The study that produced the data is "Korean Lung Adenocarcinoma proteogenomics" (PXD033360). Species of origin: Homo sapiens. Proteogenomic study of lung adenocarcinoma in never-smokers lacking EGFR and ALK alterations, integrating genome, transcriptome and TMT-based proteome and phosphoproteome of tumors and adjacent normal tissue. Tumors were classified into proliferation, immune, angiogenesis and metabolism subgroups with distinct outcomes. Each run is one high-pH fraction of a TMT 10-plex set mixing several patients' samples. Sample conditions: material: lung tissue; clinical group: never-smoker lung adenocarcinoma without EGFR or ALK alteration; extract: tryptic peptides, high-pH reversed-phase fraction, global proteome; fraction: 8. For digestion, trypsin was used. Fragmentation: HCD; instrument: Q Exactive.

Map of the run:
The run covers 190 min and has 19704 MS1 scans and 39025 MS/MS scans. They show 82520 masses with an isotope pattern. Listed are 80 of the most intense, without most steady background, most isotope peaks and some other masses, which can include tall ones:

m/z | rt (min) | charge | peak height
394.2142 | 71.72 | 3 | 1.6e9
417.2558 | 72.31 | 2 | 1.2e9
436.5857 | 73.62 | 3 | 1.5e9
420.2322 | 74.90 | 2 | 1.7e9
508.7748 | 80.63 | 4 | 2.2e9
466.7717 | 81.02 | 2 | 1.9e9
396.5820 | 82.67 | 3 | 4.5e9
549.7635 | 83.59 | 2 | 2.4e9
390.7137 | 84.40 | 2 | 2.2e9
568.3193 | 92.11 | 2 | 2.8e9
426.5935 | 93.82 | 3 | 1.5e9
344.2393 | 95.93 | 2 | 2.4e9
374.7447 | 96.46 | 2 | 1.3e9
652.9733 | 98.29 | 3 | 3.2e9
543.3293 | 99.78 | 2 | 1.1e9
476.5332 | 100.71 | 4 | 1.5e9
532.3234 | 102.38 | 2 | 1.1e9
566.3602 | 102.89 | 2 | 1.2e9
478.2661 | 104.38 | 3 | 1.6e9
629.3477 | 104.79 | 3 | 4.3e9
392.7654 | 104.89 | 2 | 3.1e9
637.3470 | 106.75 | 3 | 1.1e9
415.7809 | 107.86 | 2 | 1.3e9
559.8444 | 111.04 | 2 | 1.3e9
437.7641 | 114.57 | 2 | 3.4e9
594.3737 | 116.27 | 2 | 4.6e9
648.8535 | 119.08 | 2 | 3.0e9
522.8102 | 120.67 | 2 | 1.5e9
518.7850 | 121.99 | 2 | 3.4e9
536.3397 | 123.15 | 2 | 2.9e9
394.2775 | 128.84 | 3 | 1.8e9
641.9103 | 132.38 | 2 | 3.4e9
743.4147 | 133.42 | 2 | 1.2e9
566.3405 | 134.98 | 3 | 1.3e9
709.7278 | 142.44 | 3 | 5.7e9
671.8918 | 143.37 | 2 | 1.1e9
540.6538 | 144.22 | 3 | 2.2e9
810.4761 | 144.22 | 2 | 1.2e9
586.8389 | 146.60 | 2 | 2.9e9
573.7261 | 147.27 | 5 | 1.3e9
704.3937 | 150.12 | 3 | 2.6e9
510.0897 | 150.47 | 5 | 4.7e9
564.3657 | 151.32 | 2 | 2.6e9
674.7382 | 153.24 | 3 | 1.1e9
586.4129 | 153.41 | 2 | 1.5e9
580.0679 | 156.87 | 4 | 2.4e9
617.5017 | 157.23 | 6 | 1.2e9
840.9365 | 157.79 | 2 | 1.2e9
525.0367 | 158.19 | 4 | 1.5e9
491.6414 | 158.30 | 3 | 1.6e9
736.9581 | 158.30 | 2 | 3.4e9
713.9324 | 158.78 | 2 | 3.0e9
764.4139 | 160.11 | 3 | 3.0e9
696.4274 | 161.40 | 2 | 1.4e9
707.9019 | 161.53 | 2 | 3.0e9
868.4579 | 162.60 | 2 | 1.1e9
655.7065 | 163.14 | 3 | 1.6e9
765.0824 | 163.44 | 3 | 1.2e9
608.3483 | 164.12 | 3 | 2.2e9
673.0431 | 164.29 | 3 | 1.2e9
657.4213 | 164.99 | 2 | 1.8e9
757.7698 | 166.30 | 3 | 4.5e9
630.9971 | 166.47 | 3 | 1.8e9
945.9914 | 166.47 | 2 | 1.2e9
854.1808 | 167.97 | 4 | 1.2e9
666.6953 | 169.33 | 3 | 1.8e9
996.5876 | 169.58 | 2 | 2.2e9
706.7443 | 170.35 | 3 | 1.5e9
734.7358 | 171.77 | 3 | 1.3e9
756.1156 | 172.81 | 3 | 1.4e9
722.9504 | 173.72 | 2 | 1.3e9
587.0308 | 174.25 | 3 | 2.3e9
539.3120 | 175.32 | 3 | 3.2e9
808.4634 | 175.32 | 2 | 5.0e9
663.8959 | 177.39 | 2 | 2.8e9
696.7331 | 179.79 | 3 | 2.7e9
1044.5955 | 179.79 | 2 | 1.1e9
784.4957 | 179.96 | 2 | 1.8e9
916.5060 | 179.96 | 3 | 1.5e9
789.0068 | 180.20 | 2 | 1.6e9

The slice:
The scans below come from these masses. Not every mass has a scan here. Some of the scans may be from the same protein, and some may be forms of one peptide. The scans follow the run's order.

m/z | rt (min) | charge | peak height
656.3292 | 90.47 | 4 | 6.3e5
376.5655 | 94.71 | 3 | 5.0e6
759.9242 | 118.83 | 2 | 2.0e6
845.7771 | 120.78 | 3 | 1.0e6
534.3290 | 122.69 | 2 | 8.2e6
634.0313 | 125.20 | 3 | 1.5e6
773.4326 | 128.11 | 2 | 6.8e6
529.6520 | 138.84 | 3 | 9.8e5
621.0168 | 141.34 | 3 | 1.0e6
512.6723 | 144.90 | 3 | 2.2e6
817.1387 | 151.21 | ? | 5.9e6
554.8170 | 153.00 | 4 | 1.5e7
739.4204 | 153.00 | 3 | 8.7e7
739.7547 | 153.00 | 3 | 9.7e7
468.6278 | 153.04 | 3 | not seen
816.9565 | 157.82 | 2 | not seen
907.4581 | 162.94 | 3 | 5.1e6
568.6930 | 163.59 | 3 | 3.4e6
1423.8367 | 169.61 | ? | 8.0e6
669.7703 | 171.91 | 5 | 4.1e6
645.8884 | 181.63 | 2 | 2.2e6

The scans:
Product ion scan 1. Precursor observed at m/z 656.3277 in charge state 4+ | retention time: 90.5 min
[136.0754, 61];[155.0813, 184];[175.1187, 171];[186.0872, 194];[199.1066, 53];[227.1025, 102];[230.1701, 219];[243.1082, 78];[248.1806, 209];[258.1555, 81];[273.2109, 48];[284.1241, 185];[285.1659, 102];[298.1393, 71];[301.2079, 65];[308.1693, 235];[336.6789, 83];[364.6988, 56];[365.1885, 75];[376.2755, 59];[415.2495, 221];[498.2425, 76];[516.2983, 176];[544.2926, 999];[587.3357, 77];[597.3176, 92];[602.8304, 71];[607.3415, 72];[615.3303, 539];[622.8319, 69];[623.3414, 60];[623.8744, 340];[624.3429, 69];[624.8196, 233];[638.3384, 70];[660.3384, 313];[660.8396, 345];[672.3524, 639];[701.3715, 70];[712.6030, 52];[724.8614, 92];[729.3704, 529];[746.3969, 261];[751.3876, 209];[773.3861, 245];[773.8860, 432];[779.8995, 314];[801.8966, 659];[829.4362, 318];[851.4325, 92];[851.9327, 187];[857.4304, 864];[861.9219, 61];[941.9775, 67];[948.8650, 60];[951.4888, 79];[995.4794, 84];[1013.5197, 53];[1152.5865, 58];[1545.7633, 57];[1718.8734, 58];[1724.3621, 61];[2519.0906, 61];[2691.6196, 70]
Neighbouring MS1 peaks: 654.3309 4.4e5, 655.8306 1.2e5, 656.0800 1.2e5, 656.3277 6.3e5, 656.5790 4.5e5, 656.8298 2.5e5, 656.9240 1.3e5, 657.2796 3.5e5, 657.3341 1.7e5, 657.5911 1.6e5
What each peak is: b_3+ = 544.2926; b_7+ = 857.4304; b_5+ = 672.3524; b_4+ = 615.3303; b_6+ = 729.3704; b_14-NH3++ = 773.8860; a_7+ = 829.4362; b_2+ = 415.2495; intact tag = 230.1701; int GQ = 186.0872; int GPE = 284.1241; int GP = 155.0813; a_3+ = 516.2983; y_1+ = 175.1187; int PE = 227.1025; b_4-H2O+ = 597.3176; y_19-H2O++ = 995.4794; y_2-CH4SO+ = 258.1555; int GGQ = 243.1082; a_4+ = 587.3357; int PEA = 298.1393; b_1+ = 301.2079; y_14-CH4SO+ = 1545.7633; int PE-CO = 199.1066; b_9+ = 1013.5197; a_1+ = 273.2109
Match: (tmt)-ANEAGGQVGPEAPRPPETSPEM(ox)R
Match confidence: high

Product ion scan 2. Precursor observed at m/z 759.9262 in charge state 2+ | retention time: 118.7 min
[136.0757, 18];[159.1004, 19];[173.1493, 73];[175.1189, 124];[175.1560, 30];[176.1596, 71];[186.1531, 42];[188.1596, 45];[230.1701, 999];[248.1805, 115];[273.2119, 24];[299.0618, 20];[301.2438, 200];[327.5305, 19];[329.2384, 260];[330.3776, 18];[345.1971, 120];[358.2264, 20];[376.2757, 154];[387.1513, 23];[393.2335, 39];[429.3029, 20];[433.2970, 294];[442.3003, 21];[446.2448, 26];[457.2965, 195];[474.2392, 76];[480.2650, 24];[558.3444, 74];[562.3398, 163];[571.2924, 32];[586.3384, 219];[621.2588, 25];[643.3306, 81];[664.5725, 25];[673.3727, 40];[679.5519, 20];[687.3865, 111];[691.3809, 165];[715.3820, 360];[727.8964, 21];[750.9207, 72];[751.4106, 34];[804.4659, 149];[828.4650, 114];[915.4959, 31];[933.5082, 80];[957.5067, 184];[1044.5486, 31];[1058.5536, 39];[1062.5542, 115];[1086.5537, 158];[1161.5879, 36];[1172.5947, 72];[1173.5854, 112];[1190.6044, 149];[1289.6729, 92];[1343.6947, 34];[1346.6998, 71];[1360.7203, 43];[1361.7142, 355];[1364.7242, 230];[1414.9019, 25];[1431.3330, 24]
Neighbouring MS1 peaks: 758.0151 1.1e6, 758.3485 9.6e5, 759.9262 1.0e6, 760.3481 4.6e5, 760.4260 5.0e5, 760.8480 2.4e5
What each peak is: intact tag = 230.1701; b_4+ = 715.3820; y_2+ = 433.2970; b_1+ = 329.2384; b_3+ = 586.3384; a_1+ = 301.2438; b_2+ = 457.2965; b_6+ = 957.5067; y_4+ = 691.3809; y_3+ = 562.3398; b_7+ = 1086.5537; y_1+ = 376.2757; y_5+ = 804.4659; y_8+ = 1190.6044; y_7+ = 1062.5542; b_5+ = 828.4650; y_8-NH3+ = 1173.5854; a_4+ = 687.3865; y_6+ = 933.5082; a_3+ = 558.3444; parent-H2O++ = 750.9207; y_8-H2O+ = 1172.5947; y_4-H2O+ = 673.3727; a_7+ = 1058.5536; parent-NH3++ = 751.4106; y_6-H2O+ = 915.4959; y_7-H2O+ = 1044.5486; int QEE = 387.1513; a_2+ = 429.3029
Match: (tmt)-VQEEIEEGK(tmt)
Match confidence: very high

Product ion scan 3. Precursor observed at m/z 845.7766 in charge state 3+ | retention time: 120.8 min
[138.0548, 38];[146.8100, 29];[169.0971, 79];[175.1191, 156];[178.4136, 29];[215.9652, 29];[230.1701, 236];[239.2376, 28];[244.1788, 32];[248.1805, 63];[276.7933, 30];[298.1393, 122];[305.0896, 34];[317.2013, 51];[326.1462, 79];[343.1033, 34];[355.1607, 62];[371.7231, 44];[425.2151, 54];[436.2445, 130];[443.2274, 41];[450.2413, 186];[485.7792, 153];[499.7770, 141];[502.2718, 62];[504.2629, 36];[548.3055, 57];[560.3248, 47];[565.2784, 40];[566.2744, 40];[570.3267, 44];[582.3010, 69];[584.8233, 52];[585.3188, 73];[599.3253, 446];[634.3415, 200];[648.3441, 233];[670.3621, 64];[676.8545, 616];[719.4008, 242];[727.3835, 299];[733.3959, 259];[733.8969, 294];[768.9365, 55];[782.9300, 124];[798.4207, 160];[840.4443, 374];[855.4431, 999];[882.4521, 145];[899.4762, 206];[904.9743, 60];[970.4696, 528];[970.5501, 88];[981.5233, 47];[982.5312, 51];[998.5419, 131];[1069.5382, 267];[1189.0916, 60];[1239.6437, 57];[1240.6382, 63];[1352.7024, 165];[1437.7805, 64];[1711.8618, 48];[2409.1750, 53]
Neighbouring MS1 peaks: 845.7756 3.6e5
What each peak is: y_11+ = 855.4431; b_11++ = 676.8545; y_12+ = 970.4696; y_7+ = 599.3253; b_14++ = 840.4443; y_9+ = 727.3835; b_12++ M+1 = 733.8969; y_13+ = 1069.5382; b_12++ = 733.3959; intact tag = 230.1701; b_10++ = 648.3441; b_6+ = 899.4762; b_6++ = 450.2413; b_11+ = 1352.7024; y_10+ = 798.4207; y_1+ = 175.1191; b_6-NH3+ = 882.4521; b_7++ = 499.7770; b_7+ = 998.5419; b_13++ = 782.9300; int PAE = 298.1393; a_7+ = 970.5501; int PGGGG = 326.1462; int PA = 169.0971; b_3-NH3+ = 585.3188; y_7-NH3+ = 582.3010; y_8+ = 670.3621; y_15+ M+1 = 1240.6382; y_6+ = 502.2718; int PAEG = 355.1607; y_15+ = 1239.6437; b_8++ = 548.3055; int PGGGGV = 425.2151; b_7-NH3+ M+1 = 982.5312; b_7-NH3+ = 981.5233
Match: (tmt)-ESRPAEVPAEGLVN(deam)GAGAPGGGGVR picked at isotope +1
Match confidence: high

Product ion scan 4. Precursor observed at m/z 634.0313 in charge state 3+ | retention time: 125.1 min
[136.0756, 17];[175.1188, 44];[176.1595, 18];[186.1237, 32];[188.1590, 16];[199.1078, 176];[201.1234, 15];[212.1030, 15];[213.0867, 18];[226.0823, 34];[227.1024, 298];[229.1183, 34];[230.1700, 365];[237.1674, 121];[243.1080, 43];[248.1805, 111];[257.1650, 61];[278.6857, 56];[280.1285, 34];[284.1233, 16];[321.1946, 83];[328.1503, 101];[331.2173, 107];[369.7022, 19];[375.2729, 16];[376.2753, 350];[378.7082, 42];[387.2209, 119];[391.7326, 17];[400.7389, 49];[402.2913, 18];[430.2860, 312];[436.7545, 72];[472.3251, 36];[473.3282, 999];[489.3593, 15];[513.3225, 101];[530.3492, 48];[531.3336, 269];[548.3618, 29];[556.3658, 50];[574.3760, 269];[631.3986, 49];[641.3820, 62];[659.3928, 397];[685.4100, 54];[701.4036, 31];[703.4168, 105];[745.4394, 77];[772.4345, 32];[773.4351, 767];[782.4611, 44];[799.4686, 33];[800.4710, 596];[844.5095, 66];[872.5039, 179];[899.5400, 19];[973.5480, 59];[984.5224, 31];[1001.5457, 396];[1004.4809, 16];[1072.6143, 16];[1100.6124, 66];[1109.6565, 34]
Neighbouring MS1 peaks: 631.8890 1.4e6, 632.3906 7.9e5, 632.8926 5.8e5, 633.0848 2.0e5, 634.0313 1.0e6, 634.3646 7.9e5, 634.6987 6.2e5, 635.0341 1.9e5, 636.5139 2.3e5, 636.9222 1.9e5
What each peak is: y_2+ = 473.3282; b_5+ = 773.4351; y_5+ = 800.4710; b_4+ = 659.3928; b_7+ = 1001.5457; intact tag = 230.1700; y_1+ = 376.2753; b_2+ = 430.2860; int PE = 227.1024; y_3+ = 574.3760; b_3+ = 531.3336; b_6+ = 872.5039; int TP = 199.1078; y_2++ = 237.1674; b_1+ = 331.2173; y_4+ = 703.4168; int PET = 328.1503; b_3-H2O+ = 513.3225; a_5+ = 745.4394; a_6+ = 844.5095; b_8+ = 1100.6124; b_4-H2O+ = 641.3820; a_7+ = 973.5480; y_3-H2O++ = 278.6857; y_4-H2O+ = 685.4100; y_3-H2O+ = 556.3658; a_4+ = 631.3986; y_5++ = 400.7389; y_5-H2O+ = 782.4611; int QN = 243.1080; int VE = 229.1183; b_7-NH3+ = 984.5224; y_6+ = 899.5400; a_2+ = 402.2913; y_5-H2O++ = 391.7326; a_8+ = 1072.6143; int VT = 201.1234
Match: (tmt)-TVTQNVEVPETPK(tmt)
Match confidence: very high

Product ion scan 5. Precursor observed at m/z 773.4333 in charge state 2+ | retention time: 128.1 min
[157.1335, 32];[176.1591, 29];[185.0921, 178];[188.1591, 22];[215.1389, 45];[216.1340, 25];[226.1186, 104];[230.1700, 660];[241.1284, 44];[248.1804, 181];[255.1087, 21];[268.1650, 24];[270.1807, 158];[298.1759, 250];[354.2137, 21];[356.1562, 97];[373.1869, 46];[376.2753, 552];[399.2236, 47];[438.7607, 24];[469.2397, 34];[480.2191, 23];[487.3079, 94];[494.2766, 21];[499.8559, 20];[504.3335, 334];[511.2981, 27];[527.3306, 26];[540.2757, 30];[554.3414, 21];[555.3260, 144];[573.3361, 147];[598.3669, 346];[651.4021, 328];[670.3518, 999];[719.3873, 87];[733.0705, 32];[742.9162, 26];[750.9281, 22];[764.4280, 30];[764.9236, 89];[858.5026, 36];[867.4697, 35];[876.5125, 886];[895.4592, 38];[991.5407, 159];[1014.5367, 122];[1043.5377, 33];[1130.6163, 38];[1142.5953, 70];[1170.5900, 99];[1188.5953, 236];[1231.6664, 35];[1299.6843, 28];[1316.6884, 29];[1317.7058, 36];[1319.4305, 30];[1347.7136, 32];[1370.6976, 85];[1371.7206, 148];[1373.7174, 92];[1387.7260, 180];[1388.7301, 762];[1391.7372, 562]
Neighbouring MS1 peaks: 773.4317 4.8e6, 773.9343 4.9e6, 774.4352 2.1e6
What each peak is: b_6+ = 670.3518; y_5+ = 876.5125; intact tag = 230.1700; y_1+ = 376.2753; y_2+ = 504.3335; y_3+ = 651.4021; b_3+ = 298.1759; b_2+ = 185.0921; y_6+ = 991.5407; a_3+ = 270.1807; b_5+ = 555.3260; int PQ = 226.1186; b_10+ = 1170.5900; y_2-NH3+ = 487.3079; parent-NH3++ = 764.9236; a_10+ = 1142.5953; b_4+ = 399.2236; int PQF = 373.1869; int LT = 215.1389; b_8+ = 895.4592; y_7-NH3+ = 1130.6163; y_8-NH3+ = 1231.6664; a_8+ = 867.4697; parent-H2O++ = 764.4280; a_5+ = 527.3306; y_5++ = 438.7607
Match: (ac)-AALTRDPQFQK(tmt)
Match confidence: very high

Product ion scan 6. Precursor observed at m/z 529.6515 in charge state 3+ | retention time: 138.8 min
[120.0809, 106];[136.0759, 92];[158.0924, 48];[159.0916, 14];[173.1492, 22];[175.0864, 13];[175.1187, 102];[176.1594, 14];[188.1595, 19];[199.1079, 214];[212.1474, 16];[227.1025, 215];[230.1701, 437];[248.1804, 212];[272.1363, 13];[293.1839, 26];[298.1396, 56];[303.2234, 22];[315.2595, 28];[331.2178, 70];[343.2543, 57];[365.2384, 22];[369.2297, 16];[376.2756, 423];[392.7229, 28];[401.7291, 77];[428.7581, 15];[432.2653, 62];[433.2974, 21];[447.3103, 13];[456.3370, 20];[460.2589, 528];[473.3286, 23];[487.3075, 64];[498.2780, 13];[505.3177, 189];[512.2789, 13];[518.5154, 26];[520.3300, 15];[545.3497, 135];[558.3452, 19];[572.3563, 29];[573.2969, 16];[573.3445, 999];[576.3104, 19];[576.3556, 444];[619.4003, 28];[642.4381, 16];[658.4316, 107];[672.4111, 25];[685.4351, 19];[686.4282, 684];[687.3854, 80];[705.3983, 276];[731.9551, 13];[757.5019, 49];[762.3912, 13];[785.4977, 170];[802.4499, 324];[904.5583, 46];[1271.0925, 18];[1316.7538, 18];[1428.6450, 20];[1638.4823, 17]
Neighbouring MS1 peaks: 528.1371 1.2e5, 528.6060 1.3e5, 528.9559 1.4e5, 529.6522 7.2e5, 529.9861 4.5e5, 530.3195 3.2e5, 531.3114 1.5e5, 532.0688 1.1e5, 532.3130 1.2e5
What each peak is: b_3+ = 573.3445; b_4+ = 686.4282; b_2+ = 460.2589; y_3+ = 576.3556; intact tag = 230.1701; y_1+ = 376.2756; y_5+ = 802.4499; y_4+ = 705.3983; int PE = 227.1025; int PE-CO = 199.1079; y_2+ = 505.3177; b_5+ = 785.4977; a_3+ = 545.3497; a_4+ = 658.4316; y_4-H2O+ = 687.3854; y_5++ = 401.7291; b_1+ = 331.2178; y_2-H2O+ = 487.3075; a_2+ = 432.2653; int PEA = 298.1396; a_5+ = 757.5019; y_5-H2O++ = 392.7229; a_1+ = 303.2234; y_3-H2O+ = 558.3452
Match: (tmt)-TEIIVPEAEK(tmt)
Match confidence: very high

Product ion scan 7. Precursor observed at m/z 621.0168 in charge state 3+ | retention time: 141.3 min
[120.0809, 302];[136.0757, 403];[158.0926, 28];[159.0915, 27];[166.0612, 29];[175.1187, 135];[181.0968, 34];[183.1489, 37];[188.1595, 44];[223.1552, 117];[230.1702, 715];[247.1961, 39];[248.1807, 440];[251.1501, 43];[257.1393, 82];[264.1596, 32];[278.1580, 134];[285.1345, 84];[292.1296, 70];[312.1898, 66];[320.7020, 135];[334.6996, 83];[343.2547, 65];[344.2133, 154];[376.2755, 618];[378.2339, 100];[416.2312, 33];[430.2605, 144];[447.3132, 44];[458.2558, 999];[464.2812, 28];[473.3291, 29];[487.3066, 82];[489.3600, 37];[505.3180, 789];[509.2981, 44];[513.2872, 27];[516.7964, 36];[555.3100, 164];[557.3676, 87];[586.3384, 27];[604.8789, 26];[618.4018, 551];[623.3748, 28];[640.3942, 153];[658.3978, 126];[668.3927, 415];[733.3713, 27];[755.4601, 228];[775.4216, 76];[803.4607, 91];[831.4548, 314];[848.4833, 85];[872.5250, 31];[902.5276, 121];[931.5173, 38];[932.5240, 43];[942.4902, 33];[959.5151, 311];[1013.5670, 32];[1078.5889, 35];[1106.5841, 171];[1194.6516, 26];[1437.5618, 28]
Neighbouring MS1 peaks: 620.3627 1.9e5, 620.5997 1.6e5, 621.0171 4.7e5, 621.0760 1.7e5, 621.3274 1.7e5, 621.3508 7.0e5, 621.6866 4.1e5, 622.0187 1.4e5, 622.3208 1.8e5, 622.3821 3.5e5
What each peak is: b_2+ = 458.2558; y_2+ = 505.3180; intact tag = 230.1702; y_1+ = 376.2755; y_3+ = 618.4018; b_4+ = 668.3927; imm(Y) = 136.0757; b_5+ = 831.4548; b_6+ = 959.5151; imm(F) = 120.0809; y_4+ = 755.4601; b_7+ = 1106.5841; b_3+ = 555.3100; b_1+ = 344.2133; a_4+ = 640.3942; a_2+ = 430.2605; y_5+ = 902.5276; int HI-CO = 223.1552; y_4++ = 378.2339; a_5+ = 803.4607; int FH = 285.1345; int FH-CO = 257.1393; y_2-H2O+ = 487.3066; int YQ = 292.1296; a_6+ M+1 = 932.5240; int HI = 251.1501; a_6+ = 931.5173; a_7+ = 1078.5889; b_6-NH3+ = 942.4902; y_6-NH3+ = 1013.5670
Match: (tmt)-NNPIYQFHIEK(tmt)
Match confidence: very high

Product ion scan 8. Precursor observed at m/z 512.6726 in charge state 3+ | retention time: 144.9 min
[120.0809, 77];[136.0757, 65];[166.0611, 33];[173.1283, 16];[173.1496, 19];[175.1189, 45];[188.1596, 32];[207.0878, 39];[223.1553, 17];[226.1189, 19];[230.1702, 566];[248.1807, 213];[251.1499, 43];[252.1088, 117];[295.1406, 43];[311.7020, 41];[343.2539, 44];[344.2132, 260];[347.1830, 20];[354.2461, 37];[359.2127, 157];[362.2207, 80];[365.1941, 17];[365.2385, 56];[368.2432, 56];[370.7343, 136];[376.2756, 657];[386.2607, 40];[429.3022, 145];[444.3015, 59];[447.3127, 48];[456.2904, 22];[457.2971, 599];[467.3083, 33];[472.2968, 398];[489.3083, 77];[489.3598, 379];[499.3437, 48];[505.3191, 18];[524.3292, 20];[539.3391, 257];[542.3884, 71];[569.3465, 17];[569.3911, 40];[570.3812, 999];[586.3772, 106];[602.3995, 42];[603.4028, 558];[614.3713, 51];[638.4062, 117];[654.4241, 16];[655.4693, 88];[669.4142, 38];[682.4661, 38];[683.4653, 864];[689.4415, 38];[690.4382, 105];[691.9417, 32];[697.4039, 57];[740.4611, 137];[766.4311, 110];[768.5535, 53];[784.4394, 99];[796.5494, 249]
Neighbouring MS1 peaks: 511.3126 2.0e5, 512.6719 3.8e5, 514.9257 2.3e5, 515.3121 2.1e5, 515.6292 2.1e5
What each peak is: b_3+ = 570.3812; b_4+ = 683.4653; y_1+ = 376.2756; b_2+ = 457.2971; intact tag = 230.1702; y_3+ = 603.4028; y_2+ = 489.3598; b_1+ = 344.2132; b_5+ = 796.5494; a_2+ = 429.3022; y_4+ = 740.4611; y_4++ = 370.7343; int HN = 252.1088; y_3-NH3+ = 586.3772; a_4+ = 655.4693; y_4-NH3++ = 362.2207; a_3+ = 542.3884; a_5+ = 768.5535; int IH = 251.1499; b_6++ = 467.3083; b_7++ = 524.3292; int IH-CO = 223.1553; int IHN = 365.1941
Match: (tmt)-NLLLIHNLK(tmt)
Match confidence: very high

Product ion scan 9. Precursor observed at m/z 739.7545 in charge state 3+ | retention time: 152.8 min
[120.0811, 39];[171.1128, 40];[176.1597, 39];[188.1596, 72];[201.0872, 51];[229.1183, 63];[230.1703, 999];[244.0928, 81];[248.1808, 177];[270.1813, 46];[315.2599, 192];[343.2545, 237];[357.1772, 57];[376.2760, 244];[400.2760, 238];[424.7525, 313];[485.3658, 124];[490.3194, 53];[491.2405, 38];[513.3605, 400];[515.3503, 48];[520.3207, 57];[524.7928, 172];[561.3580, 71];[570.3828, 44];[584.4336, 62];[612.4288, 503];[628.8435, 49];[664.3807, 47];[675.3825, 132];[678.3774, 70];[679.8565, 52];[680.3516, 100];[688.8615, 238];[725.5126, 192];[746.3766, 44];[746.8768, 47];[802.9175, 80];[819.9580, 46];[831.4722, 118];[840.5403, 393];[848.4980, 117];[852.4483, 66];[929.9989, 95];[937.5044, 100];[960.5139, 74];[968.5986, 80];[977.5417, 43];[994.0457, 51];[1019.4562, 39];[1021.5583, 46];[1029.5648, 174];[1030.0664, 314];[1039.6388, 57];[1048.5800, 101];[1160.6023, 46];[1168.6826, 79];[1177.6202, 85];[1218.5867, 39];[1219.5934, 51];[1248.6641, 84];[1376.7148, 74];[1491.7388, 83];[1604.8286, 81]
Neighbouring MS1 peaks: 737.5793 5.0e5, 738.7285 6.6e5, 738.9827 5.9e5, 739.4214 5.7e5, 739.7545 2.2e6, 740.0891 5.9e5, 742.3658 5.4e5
What each peak is: intact tag = 230.1703; b_4+ = 612.4288; b_3+ = 513.3605; b_6+ = 840.5403; y_5++ = 424.7525; y_1+ = 376.2760; b_2+ = 400.2760; y_10++ = 688.8615; b_1+ = 343.2545; b_5+ = 725.5126; a_1+ = 315.2599; y_7++ = 524.7928; y_3-NH3+ = 675.3825; a_3+ = 485.3658; y_5-NH3+ = 831.4722; y_5+ = 848.4980; y_7+ = 1048.5800; y_15++ = 937.5044; y_10-NH3++ = 680.3516; y_8+ = 1177.6202; y_9+ = 1248.6641; y_11+ = 1491.7388; int DQ = 244.0928; y_12+ = 1604.8286; b_7+ = 968.5986; y_12++ = 802.9175; b_9+ = 1168.6826; y_10+ = 1376.7148; y_6-NH3+ = 960.5139; y_13++ = 852.4483; int LD = 229.1183; a_4+ = 584.4336; b_8+ = 1039.6388; int LDQ = 357.1772; y_10-H2O++ = 679.8565; int AE = 201.0872; y_2-NH3+ = 515.3503; y_11++ M+1 = 746.8768; y_8-NH3+ = 1160.6023; int GLV = 270.1813; y_11++ = 746.3766; y_6+ = 977.5417; int GL = 171.1128
Match: (tmt)-LGLVLDQAEAEGVC(cam)RK(tmt) picked at isotope +1
Match confidence: very high

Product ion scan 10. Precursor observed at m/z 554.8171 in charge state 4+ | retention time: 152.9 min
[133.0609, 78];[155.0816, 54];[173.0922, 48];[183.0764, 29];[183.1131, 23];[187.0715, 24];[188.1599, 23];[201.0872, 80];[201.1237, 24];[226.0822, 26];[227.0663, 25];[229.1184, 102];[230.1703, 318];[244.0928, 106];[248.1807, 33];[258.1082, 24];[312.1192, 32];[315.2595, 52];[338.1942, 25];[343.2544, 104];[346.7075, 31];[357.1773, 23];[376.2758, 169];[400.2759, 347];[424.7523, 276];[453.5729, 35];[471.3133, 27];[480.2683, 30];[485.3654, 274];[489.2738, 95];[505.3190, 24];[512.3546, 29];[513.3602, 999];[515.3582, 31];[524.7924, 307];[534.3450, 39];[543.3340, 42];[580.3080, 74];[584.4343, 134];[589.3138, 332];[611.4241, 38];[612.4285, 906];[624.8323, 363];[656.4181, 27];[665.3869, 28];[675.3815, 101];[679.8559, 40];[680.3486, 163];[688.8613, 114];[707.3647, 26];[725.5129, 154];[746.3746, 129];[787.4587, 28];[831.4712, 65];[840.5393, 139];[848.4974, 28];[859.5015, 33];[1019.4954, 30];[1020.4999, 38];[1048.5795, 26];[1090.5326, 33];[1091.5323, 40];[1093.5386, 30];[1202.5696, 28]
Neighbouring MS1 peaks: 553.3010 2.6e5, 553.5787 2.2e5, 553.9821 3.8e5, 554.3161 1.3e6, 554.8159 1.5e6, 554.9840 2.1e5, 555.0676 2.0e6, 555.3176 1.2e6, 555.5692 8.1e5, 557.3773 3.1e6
What each peak is: b_3+ = 513.3602; b_4+ = 612.4285; y_9++ = 624.8323; b_2+ = 400.2759; y_8++ = 589.3138; intact tag = 230.1703; y_7++ = 524.7924; y_5++ = 424.7523; a_3+ = 485.3654; y_1+ = 376.2758; y_10-NH3++ = 680.3486; b_5+ = 725.5129; b_6+ = 840.5393; a_4+ = 584.4343; y_11++ = 746.3746; y_10++ = 688.8613; int DQ = 244.0928; b_1+ = 343.2544; int LD = 229.1184; y_3-NH3+ = 675.3815; y_6++ = 489.2738; int AE = 201.0872; y_8-H2O++ = 580.3080; y_5-NH3+ = 831.4712; a_1+ = 315.2595; int AE-CO = 173.0922; y_10-H2O++ = 679.8559; y_3++ = 346.7075; y_6-H2O++ = 480.2683; int AE-H2O = 183.0764; y_5+ = 848.4974; y_7+ = 1048.5795; y_3-NH3++ = 338.1942; int AEG = 258.1082; int LD-CO = 201.1237; int EG = 187.0715; int LDQ = 357.1773
Match: (tmt)-LGLVLDQAEAEGVC(cam)RK(tmt)
Match confidence: very high

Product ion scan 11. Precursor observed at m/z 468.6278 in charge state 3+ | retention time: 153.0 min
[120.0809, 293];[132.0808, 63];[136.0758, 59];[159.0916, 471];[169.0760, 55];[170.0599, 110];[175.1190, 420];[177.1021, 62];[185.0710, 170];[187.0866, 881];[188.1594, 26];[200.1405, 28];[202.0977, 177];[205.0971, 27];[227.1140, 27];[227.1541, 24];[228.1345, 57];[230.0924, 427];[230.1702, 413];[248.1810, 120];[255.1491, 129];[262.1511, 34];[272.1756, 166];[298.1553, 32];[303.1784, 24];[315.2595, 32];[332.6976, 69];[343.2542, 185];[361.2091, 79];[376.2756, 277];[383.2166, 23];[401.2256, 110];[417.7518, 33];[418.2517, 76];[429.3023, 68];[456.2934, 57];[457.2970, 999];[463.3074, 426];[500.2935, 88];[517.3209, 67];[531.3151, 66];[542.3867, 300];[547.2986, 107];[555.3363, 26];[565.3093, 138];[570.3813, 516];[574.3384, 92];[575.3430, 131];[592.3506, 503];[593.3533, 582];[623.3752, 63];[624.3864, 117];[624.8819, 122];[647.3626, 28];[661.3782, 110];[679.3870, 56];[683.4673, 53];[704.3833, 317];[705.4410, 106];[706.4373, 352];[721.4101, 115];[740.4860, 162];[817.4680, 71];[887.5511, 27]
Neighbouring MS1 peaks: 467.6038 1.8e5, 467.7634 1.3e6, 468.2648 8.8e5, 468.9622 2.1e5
What each peak is: b_2+ = 457.2970; b_3+ = 570.3813; y_1+ = 175.1190; intact tag = 230.1702; y_6-NH3+ = 704.3833; a_3+ = 542.3867; imm(F) = 120.0809; b_1+ = 343.2542; b_5+ = 740.4860; y_6+ = 721.4101; y_3-NH3+ = 401.2256; y_4-NH3+ = 500.2935; y_6++ = 361.2091; y_3+ = 418.2517; y_7-NH3+ = 817.4680; y_5++ = 332.6976; a_2+ = 429.3023; y_4+ = 517.3209; y_9++ = 531.3151; b_4+ = 683.4673; y_7++ = 417.7518; a_1+ = 315.2595; y_5-NH3+ = 647.3626; b_6+ = 887.5511
Match: (tmt)-LNLIGFVSRR
Match confidence: very high

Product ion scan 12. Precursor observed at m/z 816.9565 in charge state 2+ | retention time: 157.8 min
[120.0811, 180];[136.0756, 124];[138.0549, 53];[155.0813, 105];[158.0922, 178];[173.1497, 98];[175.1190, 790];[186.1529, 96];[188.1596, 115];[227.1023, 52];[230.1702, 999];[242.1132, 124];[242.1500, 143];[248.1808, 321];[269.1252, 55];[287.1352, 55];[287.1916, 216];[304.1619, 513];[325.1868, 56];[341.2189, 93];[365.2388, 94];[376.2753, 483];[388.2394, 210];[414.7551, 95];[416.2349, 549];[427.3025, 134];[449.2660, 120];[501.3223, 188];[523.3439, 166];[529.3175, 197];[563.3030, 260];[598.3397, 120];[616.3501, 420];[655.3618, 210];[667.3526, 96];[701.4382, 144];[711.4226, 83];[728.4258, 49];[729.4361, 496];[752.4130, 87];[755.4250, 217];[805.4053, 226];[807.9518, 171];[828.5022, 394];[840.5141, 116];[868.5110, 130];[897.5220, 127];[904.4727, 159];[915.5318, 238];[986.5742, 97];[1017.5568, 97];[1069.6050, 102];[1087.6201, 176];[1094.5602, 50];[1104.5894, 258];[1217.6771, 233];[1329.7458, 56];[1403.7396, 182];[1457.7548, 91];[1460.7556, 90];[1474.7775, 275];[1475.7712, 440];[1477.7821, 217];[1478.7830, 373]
What each peak is: intact tag = 230.1702; y_1+ = 175.1190; b_2+ = 416.2349; y_2+ = 304.1619; b_5+ = 729.4361; b_4+ = 616.3501; b_6+ = 828.5022; y_10+ = 1104.5894; b_7+ = 915.5318; y_11+ = 1217.6771; y_7+ = 805.4053; b_1+ = 287.1916; a_2+ = 388.2394; b_3+ = 529.3175; a_3+ = 501.3223; y_1-NH3+ = 158.0922; b_9+ = 1087.6201; parent-H2O++ = 807.9518; y_8+ = 904.4727; a_5+ = 701.4382; b_7-H2O+ = 897.5220; b_4-H2O+ = 598.3397; b_9-H2O+ = 1069.6050; y_9+ = 1017.5568; b_8+ = 986.5742; b_5-H2O+ = 711.4226; b_11+ = 1329.7458; y_2-NH3+ = 287.1352
Match: (tmt)-GELSLVSATLEER
Match confidence: very high

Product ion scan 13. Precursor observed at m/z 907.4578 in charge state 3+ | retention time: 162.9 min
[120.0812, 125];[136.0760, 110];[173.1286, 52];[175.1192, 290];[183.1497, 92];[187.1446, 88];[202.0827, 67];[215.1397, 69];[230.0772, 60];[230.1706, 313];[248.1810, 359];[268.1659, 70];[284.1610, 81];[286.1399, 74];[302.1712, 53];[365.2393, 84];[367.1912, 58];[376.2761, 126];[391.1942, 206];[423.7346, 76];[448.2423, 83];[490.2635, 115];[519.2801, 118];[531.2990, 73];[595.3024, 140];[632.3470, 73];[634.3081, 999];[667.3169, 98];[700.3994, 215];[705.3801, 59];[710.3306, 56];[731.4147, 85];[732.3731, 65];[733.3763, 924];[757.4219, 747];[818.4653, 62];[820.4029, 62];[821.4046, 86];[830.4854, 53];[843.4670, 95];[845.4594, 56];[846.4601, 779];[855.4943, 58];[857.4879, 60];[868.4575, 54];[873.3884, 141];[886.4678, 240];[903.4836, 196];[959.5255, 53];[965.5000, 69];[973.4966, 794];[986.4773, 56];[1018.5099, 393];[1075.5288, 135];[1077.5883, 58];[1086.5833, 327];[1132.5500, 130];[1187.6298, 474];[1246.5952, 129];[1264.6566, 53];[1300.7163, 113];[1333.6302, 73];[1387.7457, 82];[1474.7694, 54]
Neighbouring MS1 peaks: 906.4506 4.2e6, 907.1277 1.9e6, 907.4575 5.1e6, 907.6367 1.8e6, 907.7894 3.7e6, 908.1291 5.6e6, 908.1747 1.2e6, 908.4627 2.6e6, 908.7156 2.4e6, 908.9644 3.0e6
What each peak is: b_4+ = 634.3081; b_5+ = 733.3763; y_9+ = 973.4966; b_6+ = 846.4601; y_7+ = 757.4219; y_11+ = 1187.6298; b_8+ = 1018.5099; y_10+ = 1086.5833; intact tag = 230.1706; y_1+ = 175.1192; y_8+ = 886.4678; y_6+ = 700.3994; y_3+ = 391.1942; b_7+ = 903.4836; b_9+ = 1075.5288; b_10+ = 1132.5500; b_11+ = 1246.5952; b_3+ = 519.2801; y_4+ = 490.2635; y_12+ = 1300.7163; int LT-CO = 187.1446; b_2+ = 448.2423; y_13+ = 1387.7457; int SLT-H2O = 284.1610; int ADV = 286.1399; b_12+ = 1333.6302; int GPI = 268.1659; int LT = 215.1397; int NS = 202.0827; a_6+ = 818.4653; int GDG = 230.0772; a_5+ = 705.3801; y_14+ = 1474.7694; y_8-H2O+ = 868.4575; int SLT = 302.1712
Match: (tmt)-SMADVLGDGGNSSLTISEGPIVSER
Match confidence: very high

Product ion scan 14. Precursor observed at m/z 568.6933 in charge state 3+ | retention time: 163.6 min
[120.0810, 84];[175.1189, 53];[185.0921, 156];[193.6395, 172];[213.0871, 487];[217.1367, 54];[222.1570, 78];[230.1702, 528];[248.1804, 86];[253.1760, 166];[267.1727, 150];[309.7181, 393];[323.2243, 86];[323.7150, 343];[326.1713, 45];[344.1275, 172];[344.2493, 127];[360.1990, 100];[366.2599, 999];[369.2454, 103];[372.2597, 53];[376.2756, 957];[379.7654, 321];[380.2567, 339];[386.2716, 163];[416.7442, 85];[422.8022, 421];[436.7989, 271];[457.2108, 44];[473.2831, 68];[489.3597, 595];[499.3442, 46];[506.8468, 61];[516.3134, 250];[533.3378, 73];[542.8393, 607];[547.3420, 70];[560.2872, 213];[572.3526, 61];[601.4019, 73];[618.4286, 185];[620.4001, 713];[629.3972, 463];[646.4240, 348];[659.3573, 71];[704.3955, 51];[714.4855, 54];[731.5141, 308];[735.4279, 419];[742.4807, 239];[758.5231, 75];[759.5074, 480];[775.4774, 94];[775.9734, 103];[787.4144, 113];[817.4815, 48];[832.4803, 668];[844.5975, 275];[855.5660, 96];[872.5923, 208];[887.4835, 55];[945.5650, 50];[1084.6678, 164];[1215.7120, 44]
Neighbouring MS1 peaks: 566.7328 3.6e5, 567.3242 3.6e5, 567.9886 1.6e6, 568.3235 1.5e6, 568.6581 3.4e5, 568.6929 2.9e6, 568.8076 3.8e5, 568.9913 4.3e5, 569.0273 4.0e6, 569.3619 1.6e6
What each peak is: y_1+ = 376.2756; y_3+ = 620.4001; y_5+ = 832.4803; b_7++ = 542.8393; y_2+ = 489.3597; intact tag = 230.1702; int PD = 213.0871; b_4+ = 759.5074; b_3-NH3+ = 629.3972; y_4+ = 735.4279; b_3+ = 646.4240; b_3++ = 323.7150; b_4++ = 380.2567; a_4+ = 731.5141; a_5+ = 844.5975; b_5++ = 436.7989; b_2-NH3+ = 516.3134; b_4-NH3+ = 742.4807; b_5+ = 872.5923; a_3+ = 618.4286; b_1++ = 193.6395; int PDM = 344.1275; b_7+ = 1084.6678; b_1+ = 386.2716; int PD-CO = 185.0921; b_2++ = 267.1727; b_5-NH3+ = 855.5660; y_5++ = 416.7442; imm(F) = 120.0810; b_2+ = 533.3378; y_6++ = 473.2831; y_6+ = 945.5650; int LPD = 326.1713; int LPDM = 457.2108; b_8+ = 1215.7120
Match: (tmt)-RFLILPDMLK(tmt)
Match confidence: very high

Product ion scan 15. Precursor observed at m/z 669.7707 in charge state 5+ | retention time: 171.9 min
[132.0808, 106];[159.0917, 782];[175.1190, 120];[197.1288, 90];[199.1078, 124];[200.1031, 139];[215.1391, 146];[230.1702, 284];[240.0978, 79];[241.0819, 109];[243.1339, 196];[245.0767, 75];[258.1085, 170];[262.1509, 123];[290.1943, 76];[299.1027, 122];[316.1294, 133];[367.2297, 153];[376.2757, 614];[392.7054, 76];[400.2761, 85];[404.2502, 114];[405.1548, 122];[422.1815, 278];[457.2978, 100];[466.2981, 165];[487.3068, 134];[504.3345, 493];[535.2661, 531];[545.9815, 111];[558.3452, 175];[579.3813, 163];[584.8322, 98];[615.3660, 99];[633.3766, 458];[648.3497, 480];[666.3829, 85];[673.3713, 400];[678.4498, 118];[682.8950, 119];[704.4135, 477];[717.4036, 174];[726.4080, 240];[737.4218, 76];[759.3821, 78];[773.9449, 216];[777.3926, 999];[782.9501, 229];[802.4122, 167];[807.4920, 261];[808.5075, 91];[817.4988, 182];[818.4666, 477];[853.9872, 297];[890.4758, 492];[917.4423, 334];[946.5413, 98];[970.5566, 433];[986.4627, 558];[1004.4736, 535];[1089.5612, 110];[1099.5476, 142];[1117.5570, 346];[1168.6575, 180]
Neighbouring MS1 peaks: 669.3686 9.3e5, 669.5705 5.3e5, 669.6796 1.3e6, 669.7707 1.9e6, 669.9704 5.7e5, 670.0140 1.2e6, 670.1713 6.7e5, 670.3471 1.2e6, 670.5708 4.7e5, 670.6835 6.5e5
What each peak is: imm(W) = 159.0917; y_1+ = 376.2757; y_2+ = 504.3345; y_4+ = 704.4135; y_3+ = 633.3766; b_6+ = 970.5566; intact tag = 230.1702; b_5+ = 807.4920; y_5+ = 817.4988; b_2+ = 466.2981; b_3+ = 579.3813; b_1+ = 367.2297; y_2-NH3+ = 487.3068; b_4+ = 678.4498; b_5++ = 404.2502; y_3-H2O+ = 615.3660; y_6+ = 946.5413; b_3++ = 290.1943
Match: (tmt)-HVLVEYPM(ox)TLSLAAAQELWELAEQK(tmt) picked at isotope +1
Match confidence: moderate
Other contenders: (tmt)-HVLVEYP(ox)MTLSLAAAQELWELAEQK(tmt) picked at isotope +1, very low; (tmt)-HVLVEYPMTLSLAAAQELW(ox)ELAEQK(tmt) picked at isotope +1, very low
Localization is not certain.

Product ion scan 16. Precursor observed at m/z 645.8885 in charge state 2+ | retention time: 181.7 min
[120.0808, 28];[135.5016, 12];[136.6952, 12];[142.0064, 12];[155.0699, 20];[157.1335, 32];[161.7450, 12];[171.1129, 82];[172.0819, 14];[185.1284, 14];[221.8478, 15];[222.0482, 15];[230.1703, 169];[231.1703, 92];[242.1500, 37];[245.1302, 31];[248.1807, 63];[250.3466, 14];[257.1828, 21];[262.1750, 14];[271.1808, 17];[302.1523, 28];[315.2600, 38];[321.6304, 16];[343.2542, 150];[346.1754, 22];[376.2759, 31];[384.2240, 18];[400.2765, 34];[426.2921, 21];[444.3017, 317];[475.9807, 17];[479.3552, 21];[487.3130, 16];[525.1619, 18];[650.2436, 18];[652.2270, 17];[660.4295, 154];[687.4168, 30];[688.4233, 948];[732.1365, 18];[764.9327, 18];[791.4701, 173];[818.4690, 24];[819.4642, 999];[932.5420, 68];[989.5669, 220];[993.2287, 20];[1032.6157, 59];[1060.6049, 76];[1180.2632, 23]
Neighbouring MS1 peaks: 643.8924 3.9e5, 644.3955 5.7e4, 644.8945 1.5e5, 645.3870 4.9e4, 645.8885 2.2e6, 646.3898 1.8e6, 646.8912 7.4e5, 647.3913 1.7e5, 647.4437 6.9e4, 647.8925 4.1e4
What each peak is: b_5+ = 819.4642; b_4+ = 688.4233; b_2+ = 444.3017; b_7+ = 989.5669; a_5+ = 791.4701; intact tag = 230.1703; a_4+ = 660.4295; b_1+ = 343.2542; y_2+ = 231.1703; int LG = 171.1129; b_8+ = 1060.6049; b_6+ = 932.5420; a_8+ = 1032.6157; a_1+ = 315.2600; int LGA = 242.1500; int AL-CO = 157.1335; int PF = 245.1302; int MLG = 302.1523; imm(F) = 120.0808; int TPF = 346.1754; b_2-H2O+ = 426.2921; int AL = 185.1284
Match: (tmt)-LTPFMLGALV
Match confidence: very high

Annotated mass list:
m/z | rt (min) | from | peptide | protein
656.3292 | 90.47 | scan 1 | (tmt)-ANEAGGQVGPEAPRPPETSPEM(ox)R | EHBP1L1
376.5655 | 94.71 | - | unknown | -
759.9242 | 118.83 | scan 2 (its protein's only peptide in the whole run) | (tmt)-VQEEIEEGK(tmt) | LHFPL2 (rests on one peptide)
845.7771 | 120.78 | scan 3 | (tmt)-ESRPAEVPAEGLVN(deam)GAGAPGGGGVR picked at isotope +1 | EHBP1L1
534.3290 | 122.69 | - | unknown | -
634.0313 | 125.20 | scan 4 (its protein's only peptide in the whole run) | (tmt)-TVTQNVEVPETPK(tmt) | MAGED2 (rests on one peptide)
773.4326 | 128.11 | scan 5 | (ac)-AALTRDPQFQK(tmt) | GPI
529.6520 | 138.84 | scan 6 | (tmt)-TEIIVPEAEK(tmt) | EHBP1L1
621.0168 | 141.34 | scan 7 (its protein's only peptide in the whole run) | (tmt)-NNPIYQFHIEK(tmt) | CAPN7 (rests on one peptide)
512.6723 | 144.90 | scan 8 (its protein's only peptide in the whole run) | (tmt)-NLLLIHNLK(tmt) | STAT4 (rests on one peptide)
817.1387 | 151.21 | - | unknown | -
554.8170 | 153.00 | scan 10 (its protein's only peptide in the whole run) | (tmt)-LGLVLDQAEAEGVC(cam)RK(tmt) | CAPS (rests on one peptide)
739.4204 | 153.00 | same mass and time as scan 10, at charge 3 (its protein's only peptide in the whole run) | (tmt)-LGLVLDQAEAEGVC(cam)RK(tmt) | CAPS (rests on one peptide)
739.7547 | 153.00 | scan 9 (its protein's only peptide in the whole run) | (tmt)-LGLVLDQAEAEGVC(cam)RK(tmt) picked at isotope +1 | CAPS (rests on one peptide)
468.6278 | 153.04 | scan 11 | (tmt)-LNLIGFVSRR | BLVRA
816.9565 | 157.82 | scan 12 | (tmt)-GELSLVSATLEER | BLVRA
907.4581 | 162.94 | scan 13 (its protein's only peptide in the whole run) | (tmt)-SMADVLGDGGNSSLTISEGPIVSER | AHCTF1 (rests on one peptide)
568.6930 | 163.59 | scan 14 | (tmt)-RFLILPDMLK(tmt) | SNRPD3
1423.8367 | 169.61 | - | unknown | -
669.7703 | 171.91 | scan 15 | (tmt)-HVLVEYPM(ox)TLSLAAAQELWELAEQK(tmt) picked at isotope +1 (site uncertain) | BLVRA
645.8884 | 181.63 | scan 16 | (tmt)-LTPFMLGALV | GPI

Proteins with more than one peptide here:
- Scans 1, 3 and 6: 3 peptides of EH domain-binding protein 1-like protein 1 (EHBP1L1, Q8N3D4). These scans cover residues 267-289, 869-878 and 1228-1252 of its 1523 residues.
- Scans 5 and 16: 2 peptides of Glucose-6-phosphate isomerase (GPI, P06744). These scans cover residues 2-12 and 482-491 of its 558 residues.
- Scans 11, 12 and 15: 3 peptides of Biliverdin reductase A (BLVRA, P53004). These scans cover residues 37-46, 93-117 and 181-193 of its 296 residues.